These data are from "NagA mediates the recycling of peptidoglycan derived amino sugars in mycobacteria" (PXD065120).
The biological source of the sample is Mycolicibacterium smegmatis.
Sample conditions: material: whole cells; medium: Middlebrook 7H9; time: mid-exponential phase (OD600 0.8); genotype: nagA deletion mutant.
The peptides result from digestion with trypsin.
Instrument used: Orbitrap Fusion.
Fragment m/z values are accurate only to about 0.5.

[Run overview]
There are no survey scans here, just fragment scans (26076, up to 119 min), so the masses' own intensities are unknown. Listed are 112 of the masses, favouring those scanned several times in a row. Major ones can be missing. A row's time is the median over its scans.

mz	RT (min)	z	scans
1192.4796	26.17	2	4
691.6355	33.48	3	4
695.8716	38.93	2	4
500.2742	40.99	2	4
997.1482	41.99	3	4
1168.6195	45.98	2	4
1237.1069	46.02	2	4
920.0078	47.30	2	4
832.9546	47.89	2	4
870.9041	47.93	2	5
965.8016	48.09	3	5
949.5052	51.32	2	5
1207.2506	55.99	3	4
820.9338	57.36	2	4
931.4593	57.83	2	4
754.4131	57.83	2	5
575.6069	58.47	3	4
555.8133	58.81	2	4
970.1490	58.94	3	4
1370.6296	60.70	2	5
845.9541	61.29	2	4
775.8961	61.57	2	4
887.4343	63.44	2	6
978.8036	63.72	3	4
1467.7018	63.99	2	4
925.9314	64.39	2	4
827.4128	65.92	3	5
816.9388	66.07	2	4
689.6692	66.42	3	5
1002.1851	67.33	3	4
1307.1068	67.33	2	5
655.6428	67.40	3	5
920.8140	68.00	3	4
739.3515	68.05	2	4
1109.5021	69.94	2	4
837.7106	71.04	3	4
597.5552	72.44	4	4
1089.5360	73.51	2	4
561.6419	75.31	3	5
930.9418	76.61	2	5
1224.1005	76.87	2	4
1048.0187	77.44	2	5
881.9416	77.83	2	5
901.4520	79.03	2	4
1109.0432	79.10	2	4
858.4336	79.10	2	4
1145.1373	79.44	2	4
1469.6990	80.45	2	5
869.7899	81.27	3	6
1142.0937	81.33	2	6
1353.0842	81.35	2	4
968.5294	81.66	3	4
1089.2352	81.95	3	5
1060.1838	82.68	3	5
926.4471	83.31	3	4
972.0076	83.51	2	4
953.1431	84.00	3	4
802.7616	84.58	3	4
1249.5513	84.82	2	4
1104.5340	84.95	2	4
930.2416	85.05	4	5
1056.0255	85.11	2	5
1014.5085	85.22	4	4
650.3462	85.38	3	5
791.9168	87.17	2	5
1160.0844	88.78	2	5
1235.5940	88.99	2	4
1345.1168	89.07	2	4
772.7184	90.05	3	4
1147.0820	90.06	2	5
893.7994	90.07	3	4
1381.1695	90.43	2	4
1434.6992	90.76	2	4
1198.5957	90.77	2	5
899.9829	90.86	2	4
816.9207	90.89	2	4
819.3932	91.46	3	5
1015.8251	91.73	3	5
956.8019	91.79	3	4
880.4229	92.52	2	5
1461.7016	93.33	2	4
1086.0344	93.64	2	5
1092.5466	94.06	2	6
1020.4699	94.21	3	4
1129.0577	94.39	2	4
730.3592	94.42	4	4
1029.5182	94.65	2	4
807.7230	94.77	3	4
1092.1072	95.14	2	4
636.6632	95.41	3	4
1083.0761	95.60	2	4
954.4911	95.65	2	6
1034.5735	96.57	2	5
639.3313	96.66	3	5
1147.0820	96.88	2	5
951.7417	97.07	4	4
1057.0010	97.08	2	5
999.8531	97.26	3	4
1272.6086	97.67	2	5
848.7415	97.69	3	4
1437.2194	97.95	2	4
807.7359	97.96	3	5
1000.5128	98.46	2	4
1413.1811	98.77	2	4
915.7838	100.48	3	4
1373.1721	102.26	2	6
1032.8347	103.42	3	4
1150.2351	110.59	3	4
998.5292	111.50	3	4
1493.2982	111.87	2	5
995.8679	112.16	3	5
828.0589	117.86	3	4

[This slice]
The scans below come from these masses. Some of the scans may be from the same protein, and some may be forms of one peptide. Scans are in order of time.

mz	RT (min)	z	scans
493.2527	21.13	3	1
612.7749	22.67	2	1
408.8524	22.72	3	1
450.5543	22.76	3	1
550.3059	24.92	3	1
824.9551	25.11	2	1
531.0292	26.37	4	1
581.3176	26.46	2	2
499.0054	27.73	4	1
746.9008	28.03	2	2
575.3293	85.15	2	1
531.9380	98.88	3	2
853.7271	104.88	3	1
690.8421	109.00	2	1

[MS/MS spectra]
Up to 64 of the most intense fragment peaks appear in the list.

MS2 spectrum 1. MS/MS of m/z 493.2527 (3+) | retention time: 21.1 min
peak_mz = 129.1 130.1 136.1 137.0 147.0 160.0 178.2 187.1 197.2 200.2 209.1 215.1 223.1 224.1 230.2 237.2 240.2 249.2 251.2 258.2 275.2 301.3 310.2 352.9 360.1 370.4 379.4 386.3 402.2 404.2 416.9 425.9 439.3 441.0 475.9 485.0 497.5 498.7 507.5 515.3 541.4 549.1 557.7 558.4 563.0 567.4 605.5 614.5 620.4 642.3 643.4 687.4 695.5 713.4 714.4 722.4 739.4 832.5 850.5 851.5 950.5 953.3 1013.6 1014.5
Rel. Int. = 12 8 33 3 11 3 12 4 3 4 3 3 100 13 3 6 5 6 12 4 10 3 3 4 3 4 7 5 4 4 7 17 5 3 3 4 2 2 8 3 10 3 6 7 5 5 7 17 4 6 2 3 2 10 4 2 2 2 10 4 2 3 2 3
Ranked matches:
1) SYLTYHATHEKK 0.99
Protein: Flavin-containing monooxygenase FMO (MSMEI_1641, I7FGZ2)
Peak identities: y1-H2O (129.1), Imm-Y (136.1), y1 (147.0), a2 (223.1), b2 (251.2), y2-NH3 (258.2), y2 (275.2), y3-H2O (386.3), y3 (404.2), y7²⁺ (425.9), y8²⁺ (507.5), y4 (541.4), y10²⁺ (614.5), y5 (642.3), y5 isotope (643.4), y6 (713.4), y6 isotope (714.4), y7 (850.5), y7 isotope (851.5), y8 (1013.6)

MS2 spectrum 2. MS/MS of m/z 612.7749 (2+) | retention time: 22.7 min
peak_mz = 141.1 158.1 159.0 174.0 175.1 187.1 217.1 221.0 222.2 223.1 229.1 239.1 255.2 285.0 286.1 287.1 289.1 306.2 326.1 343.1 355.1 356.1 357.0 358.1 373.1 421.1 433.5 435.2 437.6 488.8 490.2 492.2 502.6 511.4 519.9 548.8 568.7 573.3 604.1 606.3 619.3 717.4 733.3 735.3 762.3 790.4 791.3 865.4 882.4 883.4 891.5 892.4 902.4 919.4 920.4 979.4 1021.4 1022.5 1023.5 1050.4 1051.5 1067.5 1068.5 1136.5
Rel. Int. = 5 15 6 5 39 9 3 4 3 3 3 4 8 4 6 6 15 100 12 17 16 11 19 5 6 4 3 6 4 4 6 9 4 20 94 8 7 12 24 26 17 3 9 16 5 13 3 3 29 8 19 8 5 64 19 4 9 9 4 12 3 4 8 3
Ranked matches:
1) ADRFENGEMR 0.99
Protein: Flavin-containing monooxygenase FMO (MSMEI_1641, I7FGZ2)
Peak identities: y1-NH3 (158.1), y1 (175.1), b2 (187.1), y2-NH3 (289.1), y2 (306.2), b3-NH3 (326.1), b3 (343.1), y3 (435.2), b4 (490.2), y4 (492.2), y8²⁺ (519.9), precursor-H2O²⁺ (604.1), y5 (606.3), b5 (619.3), y6-H2O (717.4), b6 (733.3), y6 (735.3), b7 (790.4), b7 isotope (791.3), y7-NH3 (865.4), y7 (882.4), y7 isotope (883.4), a8 (891.5), b8-NH3 (902.4), b8 (919.4), b8 isotope (920.4), y8-NH3 (1021.4), b9 (1050.4), b9 isotope (1051.5), y9-NH3 (1136.5)

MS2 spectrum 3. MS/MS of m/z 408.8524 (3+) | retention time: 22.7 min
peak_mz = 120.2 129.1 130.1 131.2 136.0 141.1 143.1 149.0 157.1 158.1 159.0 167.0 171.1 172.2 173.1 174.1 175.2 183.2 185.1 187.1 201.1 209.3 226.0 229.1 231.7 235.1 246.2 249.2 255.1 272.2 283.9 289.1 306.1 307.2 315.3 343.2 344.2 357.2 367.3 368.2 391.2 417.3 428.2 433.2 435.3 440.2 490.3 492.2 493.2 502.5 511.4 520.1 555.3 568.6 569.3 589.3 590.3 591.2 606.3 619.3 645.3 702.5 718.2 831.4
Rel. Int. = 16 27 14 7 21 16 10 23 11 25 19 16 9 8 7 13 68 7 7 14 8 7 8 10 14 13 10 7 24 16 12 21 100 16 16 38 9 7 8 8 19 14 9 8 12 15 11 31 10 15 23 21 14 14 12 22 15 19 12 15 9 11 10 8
Same neutral mass as scan 2, in a different charge state and at about the same time. Shared peaks include that scan's b4, b5, y1, y2, y3, y4, y5 and y8²⁺.
Ranked matches:
1) ADRFENGEMR 0.99
Protein: Flavin-containing monooxygenase FMO (MSMEI_1641, I7FGZ2)
Peak identities: Imm-F (120.2), y1-NH3 (158.1), y1 (175.2), b2 (187.1), y2-NH3 (289.1), y2 (306.1), b3 (343.2), b6²⁺ (367.3), y6²⁺ (368.2), y3-H2O (417.3), y3 (435.3), b4 (490.3), y4 (492.2), y4 isotope (493.2), y8²⁺ (520.1), y5 (606.3), b5 (619.3)

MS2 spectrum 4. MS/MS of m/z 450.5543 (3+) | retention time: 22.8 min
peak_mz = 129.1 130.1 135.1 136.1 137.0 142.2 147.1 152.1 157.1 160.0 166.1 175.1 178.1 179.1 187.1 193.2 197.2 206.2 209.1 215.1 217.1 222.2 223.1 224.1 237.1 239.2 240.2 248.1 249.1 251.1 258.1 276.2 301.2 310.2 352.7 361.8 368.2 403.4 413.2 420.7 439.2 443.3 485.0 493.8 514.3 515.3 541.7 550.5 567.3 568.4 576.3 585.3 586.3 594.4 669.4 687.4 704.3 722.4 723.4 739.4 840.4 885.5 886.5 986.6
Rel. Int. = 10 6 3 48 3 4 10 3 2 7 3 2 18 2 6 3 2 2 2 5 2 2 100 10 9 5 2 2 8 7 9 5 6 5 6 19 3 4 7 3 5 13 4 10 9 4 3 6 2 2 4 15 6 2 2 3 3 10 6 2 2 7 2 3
Relative to scan 1, this peptide measures about 128.10 Da lighter. Recurring here: that scan's b2 and y1. Shifted by that mass: that scan's y3 to 276.2 (y2 here), y4 to 413.2 (y3 here), y5 to 514.3 (y4 here), y6 to 585.3 (y5 here), y7 to 722.4 (y6 here).
Ranked matches:
1) SYLTYHATHEK 0.99
Protein: Flavin-containing monooxygenase FMO (MSMEI_1641, I7FGZ2)
Peak identities: y1-H2O (129.1), Imm-Y (136.1), y1 (147.1), a2 (223.1), b2 (251.1), y2-H2O (258.1), y2 (276.2), y6²⁺ (361.8), y3 (413.2), y7²⁺ (443.3), y8²⁺ (493.8), y4 (514.3), y9²⁺ (550.5), y5-H2O (567.3), y5 (585.3), y5 isotope (586.3), y6-H2O (704.3), y6 (722.4), y6 isotope (723.4), y7 (885.5), y7 isotope (886.5), y8 (986.6)

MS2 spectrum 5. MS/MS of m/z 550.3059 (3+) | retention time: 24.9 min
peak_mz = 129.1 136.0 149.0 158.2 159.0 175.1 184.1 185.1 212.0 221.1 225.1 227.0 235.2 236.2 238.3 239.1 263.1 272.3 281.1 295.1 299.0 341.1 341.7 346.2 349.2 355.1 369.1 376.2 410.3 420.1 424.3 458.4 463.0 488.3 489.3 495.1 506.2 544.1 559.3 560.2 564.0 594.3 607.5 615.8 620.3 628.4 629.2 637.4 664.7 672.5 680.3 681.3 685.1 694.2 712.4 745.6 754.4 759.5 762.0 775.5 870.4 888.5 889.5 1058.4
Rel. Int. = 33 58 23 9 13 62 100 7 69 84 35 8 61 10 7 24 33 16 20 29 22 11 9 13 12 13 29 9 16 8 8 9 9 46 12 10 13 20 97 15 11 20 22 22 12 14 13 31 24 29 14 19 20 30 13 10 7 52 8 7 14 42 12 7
Ranked matches:
1) VYLSVGPHDRPPRR 0.99
Protein: Flavin-containing monooxygenase FMO (MSMEI_1641, I7FGZ2)
Peak identities: Imm-Y (136.0), y1-NH3 (158.2), y1 (175.1), a2 (235.2), b2 (263.1), b3 (376.2), y3-H2O (410.3), y10²⁺ (594.3), y11²⁺ (637.4), y5 (681.3), y12²⁺ (694.2), y13²⁺ (775.5)

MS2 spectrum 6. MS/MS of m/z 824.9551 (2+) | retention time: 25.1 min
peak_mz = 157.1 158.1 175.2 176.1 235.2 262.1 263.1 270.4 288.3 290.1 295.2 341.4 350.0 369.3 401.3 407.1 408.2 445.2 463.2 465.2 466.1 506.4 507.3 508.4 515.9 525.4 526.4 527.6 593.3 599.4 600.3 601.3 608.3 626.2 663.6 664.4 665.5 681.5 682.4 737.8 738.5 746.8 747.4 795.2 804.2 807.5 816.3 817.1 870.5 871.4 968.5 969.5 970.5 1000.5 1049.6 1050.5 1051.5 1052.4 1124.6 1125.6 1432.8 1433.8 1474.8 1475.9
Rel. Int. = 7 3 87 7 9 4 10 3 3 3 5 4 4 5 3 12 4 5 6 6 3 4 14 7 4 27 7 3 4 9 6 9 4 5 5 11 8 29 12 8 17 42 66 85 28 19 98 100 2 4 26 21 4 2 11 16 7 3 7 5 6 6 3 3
Same neutral mass as scan 5, at another charge and at about the same time. Shared peaks include that scan's b2, y1 and y5.
Ranked matches:
1) VYLSVGPHDRPPRR 0.90
Protein: Flavin-containing monooxygenase FMO (MSMEI_1641, I7FGZ2)
Peak identities: y1-H2O (157.1), y1 (175.2), a2 (235.2), b2 (263.1), b4-H2O (445.2), b4 (463.2), y4-H2O (507.3), y8²⁺ (515.9), y4 (525.4), y4 isotope (526.4), b6-H2O (601.3), y5-NH3 (664.4), y5 (681.5), y5 isotope (682.4), precursor-H2O²⁺ (816.3), b9 (968.5), b10 (1124.6), b10 isotope (1125.6), b13 (1474.8), b13 isotope (1475.9)

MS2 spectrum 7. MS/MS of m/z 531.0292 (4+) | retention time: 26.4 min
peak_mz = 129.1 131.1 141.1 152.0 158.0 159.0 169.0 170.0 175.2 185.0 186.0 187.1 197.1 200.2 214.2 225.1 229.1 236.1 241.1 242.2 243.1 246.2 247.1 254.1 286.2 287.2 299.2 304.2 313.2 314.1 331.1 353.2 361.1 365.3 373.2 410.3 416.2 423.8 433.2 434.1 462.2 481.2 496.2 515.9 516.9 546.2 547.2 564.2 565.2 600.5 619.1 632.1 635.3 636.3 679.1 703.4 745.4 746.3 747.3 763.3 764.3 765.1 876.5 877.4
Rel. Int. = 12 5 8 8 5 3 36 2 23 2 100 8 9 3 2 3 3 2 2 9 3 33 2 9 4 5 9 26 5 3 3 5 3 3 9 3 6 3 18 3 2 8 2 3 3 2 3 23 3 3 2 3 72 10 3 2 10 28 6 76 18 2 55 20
Ranked matches:
1) KIHGRPGFHAETSAGTIDAR 0.99
Protein: Flavin-containing monooxygenase FMO (MSMEI_1641, I7FGZ2)
Peak identities: y1 (175.2), a2 (214.2), b2 (242.2), y2 (246.2), y11²⁺ (546.2), y7 (703.4), b14²⁺ (745.4), b7 (746.3), b7 isotope (747.3), b8-NH3 (876.5), b8-NH3 isotope (877.4)

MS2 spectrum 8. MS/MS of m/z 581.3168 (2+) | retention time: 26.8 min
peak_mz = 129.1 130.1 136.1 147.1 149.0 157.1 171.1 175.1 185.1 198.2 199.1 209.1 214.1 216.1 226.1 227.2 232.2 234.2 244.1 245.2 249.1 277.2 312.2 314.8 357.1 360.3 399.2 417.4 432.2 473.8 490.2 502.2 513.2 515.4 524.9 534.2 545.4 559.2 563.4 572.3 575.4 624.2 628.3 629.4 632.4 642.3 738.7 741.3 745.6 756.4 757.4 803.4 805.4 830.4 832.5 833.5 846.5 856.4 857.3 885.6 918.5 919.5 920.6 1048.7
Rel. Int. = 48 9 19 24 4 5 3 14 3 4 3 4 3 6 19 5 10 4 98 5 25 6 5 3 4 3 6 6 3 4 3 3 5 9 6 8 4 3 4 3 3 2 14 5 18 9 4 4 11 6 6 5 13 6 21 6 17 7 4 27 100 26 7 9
Ranked matches:
1) LYEQLRDPK 0.99
Protein: 3-hydroxybutyryl-CoA dehydrogenase (MSMEG_4116, A0QZR0)
Peak identities: y1-H2O (129.1), Imm-Y (136.1), y1 (147.1), y2-H2O (226.1), y2 (244.1), a2 or y4-H2O²⁺ (249.1), b2 (277.2), y5²⁺ (314.8), y4 (515.4), y8²⁺ (524.9), b4 (534.2), y5 (628.3), y6 (756.4), b6 (803.4), y7 (885.6), b7 (918.5), b7 isotope (919.5), y8 (1048.7)

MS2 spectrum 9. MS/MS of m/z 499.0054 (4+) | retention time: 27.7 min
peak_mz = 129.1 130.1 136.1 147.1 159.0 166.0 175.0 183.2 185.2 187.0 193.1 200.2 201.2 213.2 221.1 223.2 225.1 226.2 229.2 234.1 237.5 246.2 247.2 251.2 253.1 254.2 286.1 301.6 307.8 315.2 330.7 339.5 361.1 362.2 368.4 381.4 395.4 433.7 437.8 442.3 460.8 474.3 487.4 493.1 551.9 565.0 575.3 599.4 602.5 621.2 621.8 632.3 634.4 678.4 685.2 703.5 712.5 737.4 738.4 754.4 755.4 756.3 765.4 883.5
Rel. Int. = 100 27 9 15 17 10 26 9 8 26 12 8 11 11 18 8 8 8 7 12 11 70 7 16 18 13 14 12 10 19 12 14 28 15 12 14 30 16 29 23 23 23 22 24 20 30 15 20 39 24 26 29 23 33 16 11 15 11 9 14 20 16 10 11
Relative to scan 7, the neutral mass is about 128.10 Da lighter. Shared peaks include scan 7's y1 and y2. Shifted by that mass: scan 7's y7 to 575.3 (y5 here).
Ranked matches:
1) IHGRPGFHAETSAGTIDAR 0.99
Protein: Flavin-containing monooxygenase FMO (MSMEI_1641, I7FGZ2)
Peak identities: y1 (175.0), a2 (223.2), y2-NH3 (229.2), y2 (246.2), b2 (251.2), y3 (361.1), y4 (474.3), b9²⁺ (487.4), b10²⁺ (551.9), y5 (575.3), b11²⁺ (602.5), y6 (632.3), a7 (737.4), b7 or y15²⁺ (765.4)

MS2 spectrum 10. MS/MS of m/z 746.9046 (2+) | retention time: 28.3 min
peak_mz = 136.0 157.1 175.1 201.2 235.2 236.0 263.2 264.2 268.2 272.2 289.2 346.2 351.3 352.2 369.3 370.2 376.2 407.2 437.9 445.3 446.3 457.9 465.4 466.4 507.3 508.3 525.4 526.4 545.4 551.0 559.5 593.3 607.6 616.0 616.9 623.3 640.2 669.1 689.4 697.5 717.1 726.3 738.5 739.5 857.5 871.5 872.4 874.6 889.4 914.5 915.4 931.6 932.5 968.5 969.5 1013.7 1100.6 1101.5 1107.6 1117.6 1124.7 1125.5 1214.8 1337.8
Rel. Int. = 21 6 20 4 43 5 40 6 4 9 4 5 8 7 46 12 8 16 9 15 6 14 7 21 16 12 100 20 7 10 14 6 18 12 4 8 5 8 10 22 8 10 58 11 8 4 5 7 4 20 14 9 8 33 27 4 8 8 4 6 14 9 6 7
Relative to scan 6, the neutral mass is about 156.10 Da lighter. The peaks in common include scan 6's b2, b9, b10 and y1. Shifted by that mass, divided by the ion's charge: scan 6's y4 to 369.3 (y3 here), y5 to 525.4 (y4 here), y8²⁺ to 437.9 (y7²⁺ here).
Ranked matches:
1) VYLSVGPHDRPPR 0.99
Protein: Flavin-containing monooxygenase FMO (MSMEI_1641, I7FGZ2)
Peak identities: Imm-Y (136.0), y1-H2O (157.1), y1 (175.1), a2 (235.2), b2 (263.2), y2 (272.2), y3-H2O (351.3), y3 (369.3), y3 isotope (370.2), b3 (376.2), y7²⁺ (437.9), b4-H2O (445.3), y8²⁺ (466.4), y4 (525.4), y4 isotope (526.4), y10²⁺ (559.5), y11²⁺ (616.0), y5-NH3 (623.3), y12²⁺ (697.5), y7-NH3 (857.5), y7 (874.6), y8-NH3 (914.5), y8-NH3 isotope (915.4), y8 (931.6), b9 (968.5), y9-NH3 (1013.7), y10-NH3 (1100.6), b10-NH3 (1107.6), y10 (1117.6), b10 (1124.7), b10 isotope (1125.5)

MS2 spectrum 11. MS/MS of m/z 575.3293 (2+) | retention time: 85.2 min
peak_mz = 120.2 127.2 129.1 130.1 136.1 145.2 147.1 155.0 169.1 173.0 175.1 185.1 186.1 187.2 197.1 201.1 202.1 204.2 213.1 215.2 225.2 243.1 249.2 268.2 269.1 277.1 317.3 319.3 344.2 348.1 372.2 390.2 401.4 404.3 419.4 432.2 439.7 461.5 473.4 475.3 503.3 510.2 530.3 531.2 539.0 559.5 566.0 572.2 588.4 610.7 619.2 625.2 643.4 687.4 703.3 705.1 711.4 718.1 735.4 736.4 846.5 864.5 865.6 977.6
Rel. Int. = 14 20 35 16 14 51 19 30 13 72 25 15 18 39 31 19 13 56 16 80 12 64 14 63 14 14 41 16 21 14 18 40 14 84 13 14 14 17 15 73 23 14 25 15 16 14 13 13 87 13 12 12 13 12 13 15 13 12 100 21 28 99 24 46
Ranked matches:
1) ATLEFLASLGK 0.99
Protein: 3-hydroxybutyryl-CoA dehydrogenase (MSMEG_4116, A0QZR0)
Peak identities: Imm-F (120.2), y1-H2O (129.1), a2 (145.2), y1 (147.1), b2-H2O (155.0), b2 (173.0), y2-H2O (186.1), y2 (204.2), b3-H2O (268.2), y3 (317.3), y4 (404.3), y5 (475.3), y6 (588.4), y7 (735.4), y7 isotope (736.4), y8-H2O (846.5), y8 (864.5), y8 isotope (865.6), y9 (977.6)

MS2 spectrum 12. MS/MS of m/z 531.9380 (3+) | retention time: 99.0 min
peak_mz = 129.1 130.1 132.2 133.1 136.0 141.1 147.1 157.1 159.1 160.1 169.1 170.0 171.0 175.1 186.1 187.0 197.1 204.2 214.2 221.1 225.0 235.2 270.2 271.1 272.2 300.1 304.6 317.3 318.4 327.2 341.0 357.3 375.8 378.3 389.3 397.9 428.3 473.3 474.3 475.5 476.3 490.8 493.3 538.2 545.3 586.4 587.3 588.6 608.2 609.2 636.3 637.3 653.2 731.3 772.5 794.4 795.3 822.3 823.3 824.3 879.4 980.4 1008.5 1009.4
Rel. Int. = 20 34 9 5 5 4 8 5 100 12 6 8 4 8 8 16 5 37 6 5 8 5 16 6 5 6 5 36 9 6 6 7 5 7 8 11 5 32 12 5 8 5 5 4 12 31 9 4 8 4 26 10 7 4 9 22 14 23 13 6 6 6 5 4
Ranked matches:
1) GRDFC(+57.02)WWLGVLGK 0.99
Protein: Flavin-containing monooxygenase FMO (MSMEI_1641, I7FGZ2)
Peak identities: y1-H2O (129.1), y1-NH3 (130.1), y1 (147.1), Imm-W (159.1), a2 or y2-H2O (186.1), b2-NH3 (197.1), y2 (204.2), b2 (214.2), y3 (317.3), y5 (473.3), y5 isotope (474.3), b4 (476.3), y6 (586.4), y6 isotope (587.3), b5 (636.3), b5 isotope (637.3), y7 (772.5), b6 (822.3), b6 isotope (823.3), b7 (1008.5)

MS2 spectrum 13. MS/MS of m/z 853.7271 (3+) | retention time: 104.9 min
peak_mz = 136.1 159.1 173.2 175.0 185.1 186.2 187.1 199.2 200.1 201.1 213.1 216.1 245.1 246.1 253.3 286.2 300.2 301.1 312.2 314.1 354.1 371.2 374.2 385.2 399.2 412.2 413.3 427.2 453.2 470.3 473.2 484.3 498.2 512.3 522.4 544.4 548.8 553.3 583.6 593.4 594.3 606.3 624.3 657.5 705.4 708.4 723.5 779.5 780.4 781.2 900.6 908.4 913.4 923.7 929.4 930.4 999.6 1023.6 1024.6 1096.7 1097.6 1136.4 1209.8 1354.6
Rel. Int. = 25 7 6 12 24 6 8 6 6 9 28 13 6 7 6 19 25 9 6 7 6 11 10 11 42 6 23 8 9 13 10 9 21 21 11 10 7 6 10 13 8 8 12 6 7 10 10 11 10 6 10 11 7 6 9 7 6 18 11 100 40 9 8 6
Ranked matches:
1) TNIENGDANYLSMLDEADAYIAR 0.99
Protein: Flavin-containing monooxygenase FMO (MSMEI_1641, I7FGZ2)
Peak identities: Imm-Y (136.1), y1 (175.0), b2-NH3 (199.2), b2 (216.1), y2 (246.1), b3-NH3 (312.2), b8-H2O²⁺ (399.2), y9²⁺ (512.3), y4 (522.4), y5 (593.4), y6 (708.4), y7 (779.5), y8 (908.4), b9 (929.4), b9 isotope (930.4), y9 (1023.6), y9 isotope (1024.6), y12 (1354.6)

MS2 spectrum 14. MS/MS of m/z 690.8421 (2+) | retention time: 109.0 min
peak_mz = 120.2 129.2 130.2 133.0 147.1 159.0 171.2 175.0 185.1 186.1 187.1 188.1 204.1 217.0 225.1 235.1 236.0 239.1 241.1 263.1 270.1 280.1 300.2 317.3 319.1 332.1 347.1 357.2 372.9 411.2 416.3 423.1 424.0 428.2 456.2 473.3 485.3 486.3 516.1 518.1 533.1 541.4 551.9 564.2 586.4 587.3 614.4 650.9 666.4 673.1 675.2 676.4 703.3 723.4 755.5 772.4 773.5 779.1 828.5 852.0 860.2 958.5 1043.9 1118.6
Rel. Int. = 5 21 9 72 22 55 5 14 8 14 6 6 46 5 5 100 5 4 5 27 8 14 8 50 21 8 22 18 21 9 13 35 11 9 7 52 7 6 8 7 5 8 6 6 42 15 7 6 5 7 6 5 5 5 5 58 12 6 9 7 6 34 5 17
Against scan 12, this peptide measures about 213.12 Da lighter. Shared peaks include scan 12's y1, y2, y3, y5, y6 and y7. Shifted by that mass: that scan's b4 to 263.1 (b2 here), b5 to 423.1 (b3 here).
Ranked matches:
1) DFC(+57.02)WWLGVLGK 0.99
Protein: Flavin-containing monooxygenase FMO (MSMEI_1641, I7FGZ2)
Peak identities: Imm-F (120.2), y1-H2O (129.2), y1 (147.1), Imm-W (159.0), y2-H2O (186.1), y2 (204.1), a2 (235.1), b2 (263.1), y3-NH3 (300.2), y3 (317.3), y4 (416.3), b3 (423.1), b3 isotope (424.0), y5-NH3 (456.2), y5 (473.3), y6 (586.4), y6 isotope (587.3), y7-NH3 (755.5), y7 (772.4), y7 isotope (773.5), y8 (958.5), y9 (1118.6)

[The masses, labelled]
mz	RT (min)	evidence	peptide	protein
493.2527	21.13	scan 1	SYLTYHATHEKK	Flavin-containing monooxygenase FMO (I7FGZ2)
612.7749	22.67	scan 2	ADRFENGEMR	Flavin-containing monooxygenase FMO (I7FGZ2)
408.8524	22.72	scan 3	ADRFENGEMR	Flavin-containing monooxygenase FMO (I7FGZ2)
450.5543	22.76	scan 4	SYLTYHATHEK	Flavin-containing monooxygenase FMO (I7FGZ2)
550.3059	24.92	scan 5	VYLSVGPHDRPPRR	Flavin-containing monooxygenase FMO (I7FGZ2)
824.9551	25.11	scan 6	VYLSVGPHDRPPRR	Flavin-containing monooxygenase FMO (I7FGZ2)
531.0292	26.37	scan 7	KIHGRPGFHAETSAGTIDAR	Flavin-containing monooxygenase FMO (I7FGZ2)
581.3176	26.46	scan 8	LYEQLRDPK	3-hydroxybutyryl-CoA dehydrogenase (A0QZR0)
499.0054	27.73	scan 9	IHGRPGFHAETSAGTIDAR	Flavin-containing monooxygenase FMO (I7FGZ2)
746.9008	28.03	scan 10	VYLSVGPHDRPPR	Flavin-containing monooxygenase FMO (I7FGZ2)
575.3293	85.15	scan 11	ATLEFLASLGK	3-hydroxybutyryl-CoA dehydrogenase (A0QZR0)
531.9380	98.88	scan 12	GRDFC(+57.02)WWLGVLGK	Flavin-containing monooxygenase FMO (I7FGZ2)
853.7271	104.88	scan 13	TNIENGDANYLSMLDEADAYIAR	Flavin-containing monooxygenase FMO (I7FGZ2)
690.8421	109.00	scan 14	DFC(+57.02)WWLGVLGK	Flavin-containing monooxygenase FMO (I7FGZ2)

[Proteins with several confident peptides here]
- Scans 1, 2, 3, 4, 5, 6, 7, 9, 10, 12, 13 and 14: 10 peptides of Flavin-containing monooxygenase FMO (MSMEI_1641, I7FGZ2). These scans cover residues 106-125, 191-204, 207-219, 261-270, 277-299 and 408-419 of its 421 residues.
- Scans 8 and 11: 2 peptides of 3-hydroxybutyryl-CoA dehydrogenase (MSMEG_4116, A0QZR0). These scans cover residues 172-182 and 253-261 of its 296 residues.